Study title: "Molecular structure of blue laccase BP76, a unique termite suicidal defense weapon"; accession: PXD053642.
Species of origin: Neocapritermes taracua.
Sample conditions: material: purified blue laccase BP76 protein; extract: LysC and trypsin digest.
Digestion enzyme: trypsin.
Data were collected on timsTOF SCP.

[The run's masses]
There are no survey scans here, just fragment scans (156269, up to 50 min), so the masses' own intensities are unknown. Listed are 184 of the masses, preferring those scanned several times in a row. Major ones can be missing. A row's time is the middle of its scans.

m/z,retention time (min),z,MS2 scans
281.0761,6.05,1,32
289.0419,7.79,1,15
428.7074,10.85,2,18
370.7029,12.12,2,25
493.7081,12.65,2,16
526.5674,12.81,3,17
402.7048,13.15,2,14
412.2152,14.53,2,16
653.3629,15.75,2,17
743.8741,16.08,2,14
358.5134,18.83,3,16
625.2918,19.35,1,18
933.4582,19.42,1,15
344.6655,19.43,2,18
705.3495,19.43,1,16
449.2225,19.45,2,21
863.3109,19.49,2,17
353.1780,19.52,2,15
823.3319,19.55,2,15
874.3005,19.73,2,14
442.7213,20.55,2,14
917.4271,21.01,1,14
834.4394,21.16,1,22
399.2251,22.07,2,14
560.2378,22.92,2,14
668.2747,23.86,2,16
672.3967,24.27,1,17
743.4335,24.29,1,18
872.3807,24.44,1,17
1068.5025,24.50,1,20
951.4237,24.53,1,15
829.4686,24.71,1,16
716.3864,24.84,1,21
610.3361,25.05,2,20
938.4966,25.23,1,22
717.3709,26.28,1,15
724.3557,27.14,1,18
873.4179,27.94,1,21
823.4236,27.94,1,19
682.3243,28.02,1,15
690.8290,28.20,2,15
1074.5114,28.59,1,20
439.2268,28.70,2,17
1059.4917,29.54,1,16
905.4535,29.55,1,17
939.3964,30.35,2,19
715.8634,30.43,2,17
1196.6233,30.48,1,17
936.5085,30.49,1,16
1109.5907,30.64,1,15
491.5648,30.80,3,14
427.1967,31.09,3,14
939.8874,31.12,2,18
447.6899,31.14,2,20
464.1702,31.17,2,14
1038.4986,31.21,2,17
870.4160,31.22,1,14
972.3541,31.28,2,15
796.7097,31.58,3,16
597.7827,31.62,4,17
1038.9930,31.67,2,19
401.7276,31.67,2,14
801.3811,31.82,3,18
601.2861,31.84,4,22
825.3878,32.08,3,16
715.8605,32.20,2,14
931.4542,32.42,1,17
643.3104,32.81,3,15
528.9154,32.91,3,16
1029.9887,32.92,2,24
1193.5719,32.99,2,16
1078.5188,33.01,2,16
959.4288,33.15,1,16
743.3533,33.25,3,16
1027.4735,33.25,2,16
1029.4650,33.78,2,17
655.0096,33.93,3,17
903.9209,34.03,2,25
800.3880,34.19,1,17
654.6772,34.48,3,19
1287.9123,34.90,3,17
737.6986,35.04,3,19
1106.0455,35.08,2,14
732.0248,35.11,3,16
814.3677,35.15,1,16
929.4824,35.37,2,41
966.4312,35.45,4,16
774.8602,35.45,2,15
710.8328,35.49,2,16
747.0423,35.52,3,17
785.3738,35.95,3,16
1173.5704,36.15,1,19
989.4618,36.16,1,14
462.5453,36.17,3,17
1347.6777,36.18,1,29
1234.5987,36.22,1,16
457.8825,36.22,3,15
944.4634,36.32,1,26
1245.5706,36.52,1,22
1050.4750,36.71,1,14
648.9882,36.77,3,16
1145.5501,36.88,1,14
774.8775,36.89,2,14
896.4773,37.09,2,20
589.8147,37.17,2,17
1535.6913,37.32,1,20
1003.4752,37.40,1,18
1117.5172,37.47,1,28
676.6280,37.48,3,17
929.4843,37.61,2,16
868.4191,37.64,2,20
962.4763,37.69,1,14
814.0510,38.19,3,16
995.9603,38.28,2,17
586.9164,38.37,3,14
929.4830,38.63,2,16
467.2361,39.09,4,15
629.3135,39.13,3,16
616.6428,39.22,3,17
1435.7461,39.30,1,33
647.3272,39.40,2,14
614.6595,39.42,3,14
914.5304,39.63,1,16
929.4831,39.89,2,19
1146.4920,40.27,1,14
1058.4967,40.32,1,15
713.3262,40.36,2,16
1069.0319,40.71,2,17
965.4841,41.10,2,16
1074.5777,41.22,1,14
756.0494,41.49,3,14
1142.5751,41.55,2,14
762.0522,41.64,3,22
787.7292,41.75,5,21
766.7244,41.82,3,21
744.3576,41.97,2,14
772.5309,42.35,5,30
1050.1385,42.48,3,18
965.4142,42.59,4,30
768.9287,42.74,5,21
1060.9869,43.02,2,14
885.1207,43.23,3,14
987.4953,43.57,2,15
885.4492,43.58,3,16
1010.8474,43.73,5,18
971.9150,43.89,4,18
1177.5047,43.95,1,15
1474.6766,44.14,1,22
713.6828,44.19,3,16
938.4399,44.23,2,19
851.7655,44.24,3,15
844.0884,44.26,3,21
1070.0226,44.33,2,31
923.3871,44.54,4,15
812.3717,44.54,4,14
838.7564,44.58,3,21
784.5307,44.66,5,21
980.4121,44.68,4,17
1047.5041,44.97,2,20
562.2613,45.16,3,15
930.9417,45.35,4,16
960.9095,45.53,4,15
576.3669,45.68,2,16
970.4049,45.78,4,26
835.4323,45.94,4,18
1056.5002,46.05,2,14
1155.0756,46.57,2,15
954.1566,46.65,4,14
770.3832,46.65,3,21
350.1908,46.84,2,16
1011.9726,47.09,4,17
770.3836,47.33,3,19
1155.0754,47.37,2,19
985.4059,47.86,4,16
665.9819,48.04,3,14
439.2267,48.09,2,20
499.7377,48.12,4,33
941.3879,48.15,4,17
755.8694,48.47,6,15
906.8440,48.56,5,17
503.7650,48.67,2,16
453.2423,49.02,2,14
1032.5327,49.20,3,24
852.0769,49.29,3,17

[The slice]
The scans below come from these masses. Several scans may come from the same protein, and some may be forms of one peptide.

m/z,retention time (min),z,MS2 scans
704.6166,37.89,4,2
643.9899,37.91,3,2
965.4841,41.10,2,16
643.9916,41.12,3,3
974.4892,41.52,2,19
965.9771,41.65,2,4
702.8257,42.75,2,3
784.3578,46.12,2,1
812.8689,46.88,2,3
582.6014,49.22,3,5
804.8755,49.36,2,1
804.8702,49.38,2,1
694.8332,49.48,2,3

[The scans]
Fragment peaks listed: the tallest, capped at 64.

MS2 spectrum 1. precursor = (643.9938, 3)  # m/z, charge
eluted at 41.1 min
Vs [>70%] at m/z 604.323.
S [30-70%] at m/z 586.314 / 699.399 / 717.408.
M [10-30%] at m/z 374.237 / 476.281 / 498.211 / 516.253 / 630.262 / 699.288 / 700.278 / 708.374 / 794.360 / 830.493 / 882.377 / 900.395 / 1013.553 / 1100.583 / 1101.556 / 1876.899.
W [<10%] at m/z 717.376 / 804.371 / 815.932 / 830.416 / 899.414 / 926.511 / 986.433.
Peptide call: NGETLDSISS[Dehydrated]NLLETNLK
Posterior probability: 60%
Not ruled out: NGETLDSIS[Dehydrated]SNLLETNLK (10%); NGETLDS[Dehydrated]ISSNLLETNLK (10%)
Positional isomers that this scan does not fully resolve.
From: Laccase BP76 (A0A0S3AND7, Neocapritermes taracua), if the peptide is right
Labelled peaks, assuming the first: 604.323 = y(5), 717.408 = y(6), 699.399 = y(6)-H2O, 586.314 = y(5)-H2O, 699.288 = b(7)-H2O, 630.262 = b(6), 830.493 = y(7), 374.237 = y(3), 1100.583 = y(10), 700.278 = b(7)-NH3, 498.211 = b(5)-NH3, 1013.553 = y(9), 986.433 = b(10)

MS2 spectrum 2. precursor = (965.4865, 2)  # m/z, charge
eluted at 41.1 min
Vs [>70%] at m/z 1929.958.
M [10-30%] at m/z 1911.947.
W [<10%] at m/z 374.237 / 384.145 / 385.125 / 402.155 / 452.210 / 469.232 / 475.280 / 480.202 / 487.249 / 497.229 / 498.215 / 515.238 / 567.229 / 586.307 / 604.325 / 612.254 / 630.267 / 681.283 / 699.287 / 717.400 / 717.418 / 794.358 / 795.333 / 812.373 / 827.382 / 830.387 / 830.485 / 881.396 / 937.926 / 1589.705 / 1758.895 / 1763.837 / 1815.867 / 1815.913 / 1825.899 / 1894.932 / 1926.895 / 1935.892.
Peptide call: unassigned

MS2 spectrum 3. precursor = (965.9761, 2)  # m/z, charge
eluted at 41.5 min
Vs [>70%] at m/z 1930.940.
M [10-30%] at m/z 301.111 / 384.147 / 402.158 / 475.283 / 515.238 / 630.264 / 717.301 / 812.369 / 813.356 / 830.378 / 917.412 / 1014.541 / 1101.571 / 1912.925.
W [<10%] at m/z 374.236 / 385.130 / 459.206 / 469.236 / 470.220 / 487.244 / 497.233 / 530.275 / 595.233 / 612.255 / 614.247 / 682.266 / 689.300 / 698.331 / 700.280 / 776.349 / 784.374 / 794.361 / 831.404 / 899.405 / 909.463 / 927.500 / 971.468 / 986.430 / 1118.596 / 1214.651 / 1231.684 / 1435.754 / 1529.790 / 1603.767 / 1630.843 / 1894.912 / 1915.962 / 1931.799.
Peptide call: NGETLDSISSN[Ammonia-loss]LLETNLK
Posterior probability: 70%
From: Laccase BP76 (A0A0S3AND7, Neocapritermes taracua), if the peptide is right
Labelled peaks: 1930.940 = precursor, 1101.571 = y(10), 402.158 = b(4), 630.264 = b(6), 475.283 = y(4), 812.369 = b(8)-H2O, 301.111 = b(3), 830.378 = b(8), 917.412 = b(9), 515.238 = b(5), 813.356 = b(8)-NH3, 1014.541 = y(9), 717.301 = b(7), 384.147 = b(4)-H2O, 497.233 = b(5)-H2O, 374.236 = y(3), 1630.843 = y(15), 385.130 = b(4)-NH3, 487.244 = a(5), 700.280 = b(7)-NH3, 927.500 = y(8), 1214.651 = y(11), 899.405 = b(9)-H2O, 612.255 = b(6)-H2O, 459.206 = internal ETLD, 689.300 = a(7), 1529.790 = y(14), 986.430 = b(10)-H2O

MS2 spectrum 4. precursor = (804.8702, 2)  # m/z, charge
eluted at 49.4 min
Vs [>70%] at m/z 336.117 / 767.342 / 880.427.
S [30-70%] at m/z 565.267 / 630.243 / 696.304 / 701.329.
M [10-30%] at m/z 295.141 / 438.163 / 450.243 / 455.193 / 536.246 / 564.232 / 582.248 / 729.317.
Peptide call: GYDFFVIAMDQFR
Posterior probability: 99%
From: Laccase BP76 (A0A0S3AND7, Neocapritermes taracua)
Labelled peaks: 767.342 = y(6), 880.427 = y(7), 336.117 = b(3), 565.267 = y(4), 696.304 = y(5), 630.243 = b(5), 450.243 = y(3), 729.317 = b(6), 295.141 = internal FF

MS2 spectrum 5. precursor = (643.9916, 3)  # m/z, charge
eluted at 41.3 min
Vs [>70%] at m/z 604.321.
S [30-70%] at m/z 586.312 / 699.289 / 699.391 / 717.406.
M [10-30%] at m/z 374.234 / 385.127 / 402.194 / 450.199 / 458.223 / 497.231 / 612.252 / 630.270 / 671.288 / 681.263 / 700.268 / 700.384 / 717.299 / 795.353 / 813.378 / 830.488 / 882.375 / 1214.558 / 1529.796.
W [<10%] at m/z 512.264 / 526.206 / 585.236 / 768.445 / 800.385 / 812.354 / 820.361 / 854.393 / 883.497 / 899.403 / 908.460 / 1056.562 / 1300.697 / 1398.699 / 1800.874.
Peptide call: NGETLDSIS[Dehydrated]SNLLETNLK
Posterior probability: 30%
Not ruled out: NGETLDSISS[Dehydrated]NLLETNLK (5%)
Positional isomers that this scan does not fully resolve.
From: Laccase BP76 (A0A0S3AND7, Neocapritermes taracua), if the peptide is right
Labelled peaks, assuming the first: 604.321 = y(5), 717.406 = y(6), 586.312 = y(5)-H2O, 699.391 = y(6)-H2O, 699.289 = b(7)-H2O, 700.384 = y(6)-NH3, 385.127 = b(4)-NH3, 717.299 = b(7), 630.270 = b(6), 830.488 = y(7), 612.252 = b(6)-H2O, 497.231 = b(5)-H2O, 374.234 = y(3), 700.268 = b(7)-NH3, 882.375 = b(9)-NH3, 812.354 = b(8)-H2O, 1300.697 = y(12), 1398.699 = y(13)-NH3, 908.460 = y(17)++, 899.403 = b(9)

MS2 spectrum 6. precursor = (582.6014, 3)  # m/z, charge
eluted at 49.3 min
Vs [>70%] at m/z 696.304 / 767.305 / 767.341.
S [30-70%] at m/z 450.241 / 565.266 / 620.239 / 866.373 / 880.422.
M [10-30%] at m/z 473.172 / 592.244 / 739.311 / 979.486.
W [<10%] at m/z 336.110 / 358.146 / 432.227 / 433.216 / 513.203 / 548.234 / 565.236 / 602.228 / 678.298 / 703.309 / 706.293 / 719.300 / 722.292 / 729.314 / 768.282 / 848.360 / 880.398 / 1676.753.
Against scan 4, this peptide measures about 137.06 Da heavier. The peaks in common include that scan's y(3), y(4), y(5), y(6) and y(7). Moved by the same mass: scan 4's b(3) to 473.172 (b(4) here), b(5) to 767.305 (b(6) here), b(6) to 866.373 (b(7) here).
Peptide call: HGYDFFVIAMDQFR
Posterior probability: 99%
From: Laccase BP76 (A0A0S3AND7, Neocapritermes taracua)
Labelled peaks: 767.341 = y(6), 767.305 = b(6), 696.304 = y(5), 866.373 = b(7), 620.239 = b(5), 880.422 = y(7), 565.266 = y(4), 450.241 = y(3), 473.172 = b(4), 592.244 = a(5), 739.311 = a(6), 979.486 = y(8), 358.146 = b(3), 848.360 = b(7)-H2O, 602.228 = b(5)-H2O, 433.216 = y(3)-NH3, 548.234 = y(4)-NH3, 432.227 = y(3)-H2O, 678.298 = y(5)-H2O

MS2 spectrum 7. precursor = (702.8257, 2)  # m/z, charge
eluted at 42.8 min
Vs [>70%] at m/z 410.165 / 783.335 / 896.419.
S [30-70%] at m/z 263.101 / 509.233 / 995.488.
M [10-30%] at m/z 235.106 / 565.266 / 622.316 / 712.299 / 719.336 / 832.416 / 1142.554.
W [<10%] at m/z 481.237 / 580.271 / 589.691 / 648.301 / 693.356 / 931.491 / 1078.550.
Peptide call: DFFVIAM[Oxidation]DQFR
Posterior probability: 99%
From: Laccase BP76 (A0A0S3AND7, Neocapritermes taracua)
Labelled peaks: 410.165 = b(3), 896.419 = y(7), 783.335 = y(6), 509.233 = b(4), 263.101 = b(2), 995.488 = y(8), 235.106 = a(2), 712.299 = y(5), 719.336 = y(6)-CH4SO, 832.416 = y(7)-CH4SO, 565.266 = y(4), 1142.554 = y(9), 622.316 = b(5), 648.301 = y(5)-CH4SO, 931.491 = y(8)-CH4SO, 481.237 = a(4), 693.356 = b(6), 1078.550 = y(9)-CH4SO

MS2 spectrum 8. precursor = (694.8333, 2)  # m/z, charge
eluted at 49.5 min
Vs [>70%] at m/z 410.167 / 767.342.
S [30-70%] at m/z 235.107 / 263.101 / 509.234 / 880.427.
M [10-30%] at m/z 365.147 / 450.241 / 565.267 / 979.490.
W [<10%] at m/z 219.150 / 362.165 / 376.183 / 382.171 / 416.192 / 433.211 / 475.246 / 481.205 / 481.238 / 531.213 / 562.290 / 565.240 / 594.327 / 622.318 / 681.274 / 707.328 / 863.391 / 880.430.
Relative to scan 7, the neutral mass is about 15.98 Da lighter. Recurring here: that scan's b(2), b(3), b(4), b(5) and y(4). Moved by the same mass: that scan's y(6) to 767.342, y(7) to 880.430, y(8) to 979.490.
Peptide call: DFFVIAMDQFR
Posterior probability: 99%
From: Laccase BP76 (A0A0S3AND7, Neocapritermes taracua)
Labelled peaks: 410.167 = b(3), 767.342 = y(6), 263.101 = b(2), 235.107 = a(2), 509.234 = b(4), 450.241 = y(3), 979.490 = y(8), 565.267 = y(4), 481.238 = a(4), 622.318 = b(5), 382.171 = a(3), 863.391 = y(7)-NH3, 433.211 = y(3)-NH3, 880.430 = y(7)

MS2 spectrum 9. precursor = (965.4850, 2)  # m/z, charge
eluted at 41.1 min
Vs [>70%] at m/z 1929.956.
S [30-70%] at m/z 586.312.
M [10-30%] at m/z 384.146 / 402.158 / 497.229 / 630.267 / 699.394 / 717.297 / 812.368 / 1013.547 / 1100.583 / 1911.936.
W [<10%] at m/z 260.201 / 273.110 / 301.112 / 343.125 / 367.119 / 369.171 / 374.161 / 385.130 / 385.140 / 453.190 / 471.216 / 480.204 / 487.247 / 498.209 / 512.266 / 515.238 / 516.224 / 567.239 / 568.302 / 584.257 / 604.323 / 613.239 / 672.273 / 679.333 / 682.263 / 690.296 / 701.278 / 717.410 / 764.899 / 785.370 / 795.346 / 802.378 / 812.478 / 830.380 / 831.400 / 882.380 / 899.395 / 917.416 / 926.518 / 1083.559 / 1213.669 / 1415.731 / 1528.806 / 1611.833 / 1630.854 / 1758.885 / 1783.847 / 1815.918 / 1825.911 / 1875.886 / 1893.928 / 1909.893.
Peptide call: unidentified

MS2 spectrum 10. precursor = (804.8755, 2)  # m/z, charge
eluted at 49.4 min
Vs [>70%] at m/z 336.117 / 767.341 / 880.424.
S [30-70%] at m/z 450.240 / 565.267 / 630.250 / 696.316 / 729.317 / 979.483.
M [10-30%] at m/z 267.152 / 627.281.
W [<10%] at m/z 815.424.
Same precursor as scan 4 and at about the same time. Shared peaks include that scan's b(3), b(5), b(6), y(3), y(4), y(6) and y(7).
Peptide call: GYDFFVIAMDQFR
Posterior probability: 99%
From: Laccase BP76 (A0A0S3AND7, Neocapritermes taracua)
Labelled peaks: 767.341 = y(6), 880.424 = y(7), 336.117 = b(3), 450.240 = y(3), 565.267 = y(4), 630.250 = b(5), 979.483 = y(8), 729.317 = b(6)

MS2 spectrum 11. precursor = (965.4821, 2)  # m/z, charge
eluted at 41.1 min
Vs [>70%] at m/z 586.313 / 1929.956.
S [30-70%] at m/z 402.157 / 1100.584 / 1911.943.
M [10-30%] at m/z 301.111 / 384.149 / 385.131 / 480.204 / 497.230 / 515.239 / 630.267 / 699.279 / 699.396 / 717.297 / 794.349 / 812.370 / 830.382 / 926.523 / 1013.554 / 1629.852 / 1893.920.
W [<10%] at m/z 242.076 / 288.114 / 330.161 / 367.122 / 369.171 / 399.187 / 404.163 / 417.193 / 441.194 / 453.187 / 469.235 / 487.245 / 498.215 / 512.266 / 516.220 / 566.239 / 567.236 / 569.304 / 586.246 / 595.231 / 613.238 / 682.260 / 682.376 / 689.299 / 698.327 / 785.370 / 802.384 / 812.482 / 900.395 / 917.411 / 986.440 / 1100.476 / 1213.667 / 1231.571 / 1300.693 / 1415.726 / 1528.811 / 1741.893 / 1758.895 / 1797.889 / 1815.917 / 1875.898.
Peptide call: NGETLDSISSNLLET[Dehydrated]NLK
Posterior probability: 50%
Not ruled out: NGETLDSISSNLLE[Dehydrated]TNLK (35%)
Positional isomers that this scan does not fully resolve.
From: Laccase BP76 (A0A0S3AND7, Neocapritermes taracua)
Labelled peaks, assuming the first: 1929.956 = precursor, 586.313 = y(5), 1100.584 = y(10), 402.157 = b(4), 699.396 = y(6), 301.111 = b(3), 630.267 = b(6), 812.370 = b(8)-H2O, 497.230 = b(5)-H2O, 384.149 = b(4)-H2O, 1013.554 = y(9), 717.297 = b(7), 515.239 = b(5), 926.523 = y(8), 830.382 = b(8), 1629.852 = y(15), 385.131 = b(4)-NH3, 498.215 = b(5)-NH3, 812.482 = y(7), 1213.667 = y(11), 1528.811 = y(14), 1758.895 = y(16), 917.411 = b(9), 802.384 = a(8), 487.245 = a(5), 1415.726 = y(13), 1815.917 = y(17), 1231.571 = b(12), 1300.693 = y(12), 613.238 = b(6)-NH3, 417.193 = internal TLDS, 330.161 = internal TLD, 288.114 = internal GET, 689.299 = a(7), 986.440 = b(10)-H2O, 682.376 = y(6)-NH3, 1100.476 = b(11)-H2O

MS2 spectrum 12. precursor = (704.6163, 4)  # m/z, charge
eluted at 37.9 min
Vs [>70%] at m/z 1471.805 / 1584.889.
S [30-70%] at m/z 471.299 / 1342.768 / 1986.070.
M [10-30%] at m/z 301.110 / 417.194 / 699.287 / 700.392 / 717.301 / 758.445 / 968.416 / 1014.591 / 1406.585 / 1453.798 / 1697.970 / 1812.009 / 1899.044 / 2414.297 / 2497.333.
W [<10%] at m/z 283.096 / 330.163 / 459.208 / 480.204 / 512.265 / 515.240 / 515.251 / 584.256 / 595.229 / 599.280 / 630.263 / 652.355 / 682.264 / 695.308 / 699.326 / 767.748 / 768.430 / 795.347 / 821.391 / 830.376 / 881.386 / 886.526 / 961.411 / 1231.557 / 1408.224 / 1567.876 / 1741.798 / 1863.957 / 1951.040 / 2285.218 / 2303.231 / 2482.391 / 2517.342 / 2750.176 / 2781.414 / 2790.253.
Peptide call: NGETLDSISSNLLETNLKQSSLPARK
Posterior probability: 99%
From: Laccase BP76 (A0A0S3AND7, Neocapritermes taracua)
Labelled peaks: 1584.889 = y(14), 1471.805 = y(13), 1986.070 = y(18), 1342.768 = y(12), 471.299 = y(4), 1697.970 = y(15), 1014.591 = y(9), 699.287 = b(7)-H2O, 1453.798 = y(13)-H2O, 301.110 = b(3), 1812.009 = y(16), 1899.044 = y(17), 758.445 = y(7), 700.392 = y(19)+++, 717.301 = b(7), 2414.297 = y(22), 417.194 = internal TLDS, 2497.333 = y(23)-H2O, 330.163 = internal TLD, 1231.557 = b(12), 630.263 = b(6), 515.240 = b(5), 1408.224 = precursor++, 283.096 = b(3)-H2O, 830.376 = b(8), 1567.876 = y(14)-NH3, 767.748 = y(21)+++

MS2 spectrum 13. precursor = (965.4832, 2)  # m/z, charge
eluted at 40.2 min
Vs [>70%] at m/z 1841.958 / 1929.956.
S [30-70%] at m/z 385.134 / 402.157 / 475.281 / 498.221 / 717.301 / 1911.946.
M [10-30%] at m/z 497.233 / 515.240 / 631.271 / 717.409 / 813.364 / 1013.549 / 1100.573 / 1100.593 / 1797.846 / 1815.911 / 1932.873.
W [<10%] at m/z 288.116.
Peptide call: NGETLDSISS[Dehydrated]NLLETNLK
Posterior probability: 35%
From: Laccase BP76 (A0A0S3AND7, Neocapritermes taracua), if the peptide is right
Labelled peaks: 1929.956 = precursor, 475.281 = y(4), 717.301 = b(7), 402.157 = b(4), 385.134 = b(4)-NH3, 515.240 = b(5), 1013.549 = y(9), 717.409 = y(6), 1100.573 = y(10), 497.233 = b(5)-H2O, 1815.911 = y(17), 288.116 = internal GET

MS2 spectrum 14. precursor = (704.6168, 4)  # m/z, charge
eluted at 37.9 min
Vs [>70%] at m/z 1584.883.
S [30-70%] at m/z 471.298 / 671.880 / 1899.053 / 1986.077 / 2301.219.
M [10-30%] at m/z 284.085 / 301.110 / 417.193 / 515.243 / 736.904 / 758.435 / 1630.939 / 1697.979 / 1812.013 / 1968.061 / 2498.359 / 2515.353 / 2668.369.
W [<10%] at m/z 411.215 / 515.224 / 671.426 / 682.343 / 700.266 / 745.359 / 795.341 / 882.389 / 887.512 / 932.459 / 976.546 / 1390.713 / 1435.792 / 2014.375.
Same precursor as scan 12 and at about the same time. Shared peaks include scan 12's b(5), y(4), y(7), y(14), y(15), y(16), y(17) and y(18).
Peptide call: NGETLDSISSNLLETNLKQSSLPARK
Posterior probability: 90%
From: Laccase BP76 (A0A0S3AND7, Neocapritermes taracua)
Labelled peaks: 1584.883 = y(14), 471.298 = y(4), 1986.077 = y(18), 671.880 = y(12)++, 1899.053 = y(17), 2301.219 = y(21), 1697.979 = y(15), 515.243 = b(5), 1812.013 = y(16), 1968.061 = y(18)-H2O, 2515.353 = y(23), 301.110 = b(3), 758.435 = y(7), 284.085 = b(3)-NH3, 417.193 = internal TLDS, 2498.359 = y(23)-NH3, 700.266 = b(7)-NH3, 671.426 = y(6)

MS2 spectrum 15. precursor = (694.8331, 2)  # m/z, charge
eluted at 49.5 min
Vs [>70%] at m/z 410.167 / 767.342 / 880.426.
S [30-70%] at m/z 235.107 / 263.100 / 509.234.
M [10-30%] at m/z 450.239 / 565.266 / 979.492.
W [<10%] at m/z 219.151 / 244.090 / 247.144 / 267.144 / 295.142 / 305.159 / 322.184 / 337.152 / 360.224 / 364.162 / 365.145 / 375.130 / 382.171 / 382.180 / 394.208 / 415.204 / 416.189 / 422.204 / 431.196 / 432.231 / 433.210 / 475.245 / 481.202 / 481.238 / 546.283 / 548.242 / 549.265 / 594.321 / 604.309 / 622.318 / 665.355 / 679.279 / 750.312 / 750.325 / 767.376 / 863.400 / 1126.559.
The same precursor as scan 8 and at about the same time. The peaks in common include scan 8's b(3), b(4), b(5), y(3), y(4), y(6), y(7) and y(8).
Peptide call: DFFVIAMDQFR
Posterior probability: 99%
From: Laccase BP76 (A0A0S3AND7, Neocapritermes taracua)
Labelled peaks: 767.342 = y(6), 410.167 = b(3), 880.426 = y(7), 263.100 = b(2), 235.107 = a(2), 509.234 = b(4), 979.492 = y(8), 565.266 = y(4), 450.239 = y(3), 622.318 = b(5), 481.238 = a(4), 322.184 = y(2), 360.224 = internal FVI, 1126.559 = y(9), 375.130 = internal MDQ, 394.208 = internal FFV, 305.159 = y(2)-NH3, 382.171 = a(3), 295.142 = internal FF, 244.090 = internal DQ, 548.242 = y(4)-NH3, 863.400 = y(7)-NH3, 432.231 = y(3)-H2O, 750.312 = y(6)-NH3, 594.321 = a(5), 679.279 = y(5)-NH3, 267.144 = internal FF-CO, 433.210 = y(3)-NH3, 604.309 = b(5)-H2O

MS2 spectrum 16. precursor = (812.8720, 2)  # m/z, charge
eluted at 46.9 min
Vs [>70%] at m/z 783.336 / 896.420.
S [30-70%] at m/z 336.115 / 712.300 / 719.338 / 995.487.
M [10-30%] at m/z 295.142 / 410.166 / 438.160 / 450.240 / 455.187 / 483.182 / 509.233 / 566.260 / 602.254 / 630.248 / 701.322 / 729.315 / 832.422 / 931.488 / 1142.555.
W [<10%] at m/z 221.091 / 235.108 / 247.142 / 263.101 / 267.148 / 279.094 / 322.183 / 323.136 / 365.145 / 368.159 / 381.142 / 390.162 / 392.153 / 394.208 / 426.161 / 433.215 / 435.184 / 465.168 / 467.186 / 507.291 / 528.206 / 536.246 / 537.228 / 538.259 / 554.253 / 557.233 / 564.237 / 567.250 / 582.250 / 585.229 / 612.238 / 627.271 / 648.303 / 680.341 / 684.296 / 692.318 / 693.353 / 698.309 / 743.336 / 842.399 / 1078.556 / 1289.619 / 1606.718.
Against scan 10, the neutral mass is about 15.99 Da heavier. The peaks in common include scan 10's b(3), b(5), b(6) and y(3). Shifted by that mass: that scan's y(6) to 783.336, y(7) to 896.420, y(8) to 995.487.
Peptide call: GYDFFVIAM[Oxidation]DQFR
Posterior probability: 99%
From: Laccase BP76 (A0A0S3AND7, Neocapritermes taracua)
Labelled peaks: 783.336 = y(6), 896.420 = y(7), 336.115 = b(3), 995.487 = y(8), 712.300 = y(5), 719.338 = y(6)-CH4SO, 630.248 = b(5), 832.422 = y(7)-CH4SO, 602.254 = a(5), 483.182 = b(4), 729.315 = b(6), 455.187 = a(4), 295.142 = internal FF, 931.488 = y(8)-CH4SO, 1142.555 = y(9), 410.166 = internal DFF, 701.322 = a(6), 509.233 = internal DFFV, 450.240 = y(3), 648.303 = y(5)-CH4SO, 394.208 = internal FFV, 263.101 = internal DF, 267.148 = internal FF-CO, 279.094 = internal YD, 1078.556 = y(9)-CH4SO, 221.091 = b(2), 842.399 = b(7), 322.183 = y(2), 247.142 = internal FV, 612.238 = b(5)-H2O, 507.291 = internal FFVI, 465.168 = b(4)-H2O, 426.161 = internal YDF, 433.215 = y(3)-NH3, 1289.619 = y(10)

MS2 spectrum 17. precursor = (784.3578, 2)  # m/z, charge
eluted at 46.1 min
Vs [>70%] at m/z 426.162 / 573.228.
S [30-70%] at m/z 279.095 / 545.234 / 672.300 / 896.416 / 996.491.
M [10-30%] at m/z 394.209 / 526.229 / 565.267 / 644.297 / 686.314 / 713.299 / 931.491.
Compared with scan 16, the neutral mass is about 57.03 Da lighter. Recurring here: that scan's y(7). Shifted by that mass: that scan's b(3) to 279.095 (b(2) here), b(4) to 426.162 (b(3) here), b(5) to 573.228 (b(4) here), b(6) to 672.300 (b(5) here).
Peptide call: YDFFVIAM[Oxidation]DQFR
Posterior probability: 80%
From: Laccase BP76 (A0A0S3AND7, Neocapritermes taracua), if the peptide is right
Labelled peaks: 426.162 = b(3), 573.228 = b(4), 896.416 = y(7), 672.300 = b(5), 279.095 = b(2), 545.234 = a(4), 565.267 = y(4), 931.491 = y(8)-CH4SO, 394.209 = internal FFV, 644.297 = a(5)

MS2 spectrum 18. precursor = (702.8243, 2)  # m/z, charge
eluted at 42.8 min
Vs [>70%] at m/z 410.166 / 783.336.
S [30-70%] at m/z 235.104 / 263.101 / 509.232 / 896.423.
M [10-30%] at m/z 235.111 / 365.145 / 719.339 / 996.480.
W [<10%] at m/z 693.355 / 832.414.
Same precursor as scan 7 and at about the same time. The peaks in common include scan 7's b(2), b(3), b(4), b(6), y(6) and y(7).
Peptide call: DFFVIAM[Oxidation]DQFR
Posterior probability: 99%
From: Laccase BP76 (A0A0S3AND7, Neocapritermes taracua)
Labelled peaks: 410.166 = b(3), 783.336 = y(6), 263.101 = b(2), 896.423 = y(7), 509.232 = b(4), 235.104 = a(2), 719.339 = y(6)-CH4SO, 693.355 = b(6)

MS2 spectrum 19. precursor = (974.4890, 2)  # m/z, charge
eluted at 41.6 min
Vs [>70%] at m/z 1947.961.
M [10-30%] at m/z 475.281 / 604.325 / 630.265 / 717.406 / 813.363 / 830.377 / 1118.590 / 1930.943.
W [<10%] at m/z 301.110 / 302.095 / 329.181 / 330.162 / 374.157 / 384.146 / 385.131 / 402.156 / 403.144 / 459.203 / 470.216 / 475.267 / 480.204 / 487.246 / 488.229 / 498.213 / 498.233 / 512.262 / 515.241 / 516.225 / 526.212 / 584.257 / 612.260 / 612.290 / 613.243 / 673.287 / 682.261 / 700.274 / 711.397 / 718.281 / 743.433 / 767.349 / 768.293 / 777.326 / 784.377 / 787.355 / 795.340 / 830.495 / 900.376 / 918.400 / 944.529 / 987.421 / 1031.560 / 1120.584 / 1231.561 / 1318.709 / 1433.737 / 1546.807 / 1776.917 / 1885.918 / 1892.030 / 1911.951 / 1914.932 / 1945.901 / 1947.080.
Against scan 12, the neutral mass is about 867.47 Da lighter. Recurring here: scan 12's b(3), b(5), b(6), b(8) and b(12). Shifted by that mass: that scan's y(13) to 604.325 (y(5) here), y(14) to 717.406 (y(6) here), y(15) to 830.495 (y(7) here), y(16) to 944.529 (y(8) here), y(17) to 1031.560 (y(9) here).
Peptide call: NGETLDSISSNLLETNLK
Posterior probability: 99%
From: Laccase BP76 (A0A0S3AND7, Neocapritermes taracua)
Labelled peaks: 1947.961 = precursor, 604.325 = y(5), 475.281 = y(4), 1118.590 = y(10), 630.265 = b(6), 813.363 = b(8)-NH3, 717.406 = y(6), 830.377 = b(8), 944.529 = y(8), 1031.560 = y(9), 402.156 = b(4), 515.241 = b(5), 498.213 = b(5)-NH3, 301.110 = b(3), 700.274 = b(7)-NH3, 385.131 = b(4)-NH3, 613.243 = b(6)-NH3, 612.260 = b(6)-H2O, 384.146 = b(4)-H2O, 830.495 = y(7), 1318.709 = y(12), 1776.917 = y(16), 487.246 = a(5), 459.203 = internal ETLD, 1546.807 = y(14), 330.162 = internal TLD, 900.376 = b(9)-NH3, 1433.737 = y(13), 1231.561 = b(12), 987.421 = b(10)-NH3

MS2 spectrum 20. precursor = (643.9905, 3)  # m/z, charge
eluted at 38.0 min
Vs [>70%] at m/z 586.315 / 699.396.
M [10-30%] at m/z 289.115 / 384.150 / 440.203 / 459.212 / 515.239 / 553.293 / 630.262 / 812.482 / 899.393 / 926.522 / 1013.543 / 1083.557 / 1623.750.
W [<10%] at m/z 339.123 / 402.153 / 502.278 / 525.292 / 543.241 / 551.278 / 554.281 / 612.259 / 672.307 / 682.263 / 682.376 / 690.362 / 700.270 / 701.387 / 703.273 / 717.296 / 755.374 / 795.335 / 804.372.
Peptide call: NGETLDSISSNLLET[Dehydrated]NLK
Posterior probability: 25%
Not ruled out: NGETLDSISSNLLE[Dehydrated]TNLK (15%)
Positional isomers that this scan does not fully resolve.
From: Laccase BP76 (A0A0S3AND7, Neocapritermes taracua), if the peptide is right
Labelled peaks, assuming the first: 586.315 = y(5), 699.396 = y(6), 812.482 = y(7), 630.262 = b(6), 384.150 = b(4)-H2O, 926.522 = y(8), 515.239 = b(5), 1083.557 = y(10)-NH3, 1013.543 = y(9), 899.393 = b(9)-H2O, 402.153 = b(4), 612.259 = b(6)-H2O, 717.296 = b(7), 700.270 = b(7)-NH3, 682.376 = y(6)-NH3

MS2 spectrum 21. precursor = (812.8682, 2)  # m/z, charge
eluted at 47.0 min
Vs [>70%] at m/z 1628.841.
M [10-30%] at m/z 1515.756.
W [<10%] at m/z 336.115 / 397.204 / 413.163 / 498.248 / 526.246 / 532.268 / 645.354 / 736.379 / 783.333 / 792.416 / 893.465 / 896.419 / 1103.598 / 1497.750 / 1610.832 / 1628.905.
The same precursor as scan 16 and at about the same time. Shared peaks include that scan's b(3), y(6) and y(7).
Peptide call: GYDFFVIAM[Oxidation]DQFR
Posterior probability: 80%
From: Laccase BP76 (A0A0S3AND7, Neocapritermes taracua), if the peptide is right
Labelled peaks: 783.333 = y(6), 896.419 = y(7), 336.115 = b(3), 498.248 = y(8)++

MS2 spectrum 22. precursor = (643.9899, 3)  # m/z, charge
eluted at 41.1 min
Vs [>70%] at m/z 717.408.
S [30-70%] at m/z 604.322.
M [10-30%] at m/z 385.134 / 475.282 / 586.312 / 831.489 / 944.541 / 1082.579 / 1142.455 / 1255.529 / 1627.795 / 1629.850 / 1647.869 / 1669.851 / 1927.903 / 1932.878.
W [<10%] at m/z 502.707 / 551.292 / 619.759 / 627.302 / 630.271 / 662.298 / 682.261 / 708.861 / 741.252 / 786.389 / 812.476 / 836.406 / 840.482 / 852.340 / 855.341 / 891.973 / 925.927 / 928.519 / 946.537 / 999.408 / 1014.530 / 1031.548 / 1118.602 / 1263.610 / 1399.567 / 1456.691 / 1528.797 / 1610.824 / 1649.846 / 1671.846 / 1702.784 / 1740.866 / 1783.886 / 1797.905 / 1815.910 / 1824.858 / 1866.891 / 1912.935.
Relative to scan 19, this peptide measures about 18.02 Da lighter. Shared peaks include that scan's b(6), y(4), y(5), y(6), y(8), y(9) and y(10). Shifted by that mass: that scan's y(14) to 1528.797.
Peptide call: NGETLDS[Dehydrated]ISSNLLETNLK
Posterior probability: 70%
Not ruled out: NGETLD[Dehydrated]SISSNLLETNLK (10%)
Positional isomers that this scan does not fully resolve.
From: Laccase BP76 (A0A0S3AND7, Neocapritermes taracua), if the peptide is right
Labelled peaks, assuming the first: 717.408 = y(6), 604.322 = y(5), 586.312 = y(5)-H2O, 944.541 = y(8), 385.134 = b(4)-NH3, 1629.850 = y(15), 475.282 = y(4), 1118.602 = y(10), 1528.797 = y(14), 1797.905 = y(17)-H2O, 630.271 = b(6), 1740.866 = y(16)-H2O, 682.261 = b(7)-NH3, 1815.910 = y(17), 1031.548 = y(9), 1783.886 = b(17), 1014.530 = y(9)-NH3, 551.292 = y(10)-NH3++, 812.476 = y(7)-H2O

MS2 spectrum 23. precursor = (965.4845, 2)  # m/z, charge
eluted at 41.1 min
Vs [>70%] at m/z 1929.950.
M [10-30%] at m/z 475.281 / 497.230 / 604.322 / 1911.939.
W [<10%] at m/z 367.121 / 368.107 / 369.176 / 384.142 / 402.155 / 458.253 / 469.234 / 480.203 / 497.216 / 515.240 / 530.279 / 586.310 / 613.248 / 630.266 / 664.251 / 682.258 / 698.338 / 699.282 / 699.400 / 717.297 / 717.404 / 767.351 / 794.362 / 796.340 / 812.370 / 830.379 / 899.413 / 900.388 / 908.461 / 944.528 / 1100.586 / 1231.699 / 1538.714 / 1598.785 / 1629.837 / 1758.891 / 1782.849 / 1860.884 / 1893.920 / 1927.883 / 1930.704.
Peptide call: unidentified

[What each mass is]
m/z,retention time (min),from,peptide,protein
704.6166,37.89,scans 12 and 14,NGETLDSISSNLLETNLKQSSLPARK,Laccase BP76 (A0A0S3AND7)
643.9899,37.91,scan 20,NGETLDSISSNLLET[Dehydrated]NLK (only a guess),"Laccase BP76 (A0A0S3AND7), if the peptide is right"
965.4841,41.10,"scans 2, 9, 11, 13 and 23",NGETLDSISSNLLET[Dehydrated]NLK (site uncertain),Laccase BP76 (A0A0S3AND7)
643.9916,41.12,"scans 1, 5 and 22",NGETLDS[Dehydrated]ISSNLLETNLK (uncertain),"Laccase BP76 (A0A0S3AND7), if the peptide is right"
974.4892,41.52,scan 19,NGETLDSISSNLLETNLK,Laccase BP76 (A0A0S3AND7)
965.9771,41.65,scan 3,NGETLDSISSN[Ammonia-loss]LLETNLK (uncertain),"Laccase BP76 (A0A0S3AND7), if the peptide is right"
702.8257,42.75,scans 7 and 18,DFFVIAM[Oxidation]DQFR,Laccase BP76 (A0A0S3AND7)
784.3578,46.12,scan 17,YDFFVIAM[Oxidation]DQFR (uncertain),"Laccase BP76 (A0A0S3AND7), if the peptide is right"
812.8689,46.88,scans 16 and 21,GYDFFVIAM[Oxidation]DQFR,Laccase BP76 (A0A0S3AND7)
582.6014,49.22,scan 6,HGYDFFVIAMDQFR,Laccase BP76 (A0A0S3AND7)
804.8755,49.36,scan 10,GYDFFVIAMDQFR,Laccase BP76 (A0A0S3AND7)
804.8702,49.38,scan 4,GYDFFVIAMDQFR,Laccase BP76 (A0A0S3AND7)
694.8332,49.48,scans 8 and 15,DFFVIAMDQFR,Laccase BP76 (A0A0S3AND7)

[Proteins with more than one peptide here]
- Scans 4, 6, 7, 8, 10, 11, 12, 14, 15, 16, 18 and 19: 5 peptides of Laccase BP76 (A0A0S3AND7, Neocapritermes taracua). These scans cover residues 548-587 of its 657 residues. Scans 1, 3, 5, 13, 17, 20, 21 and 22 may belong here too.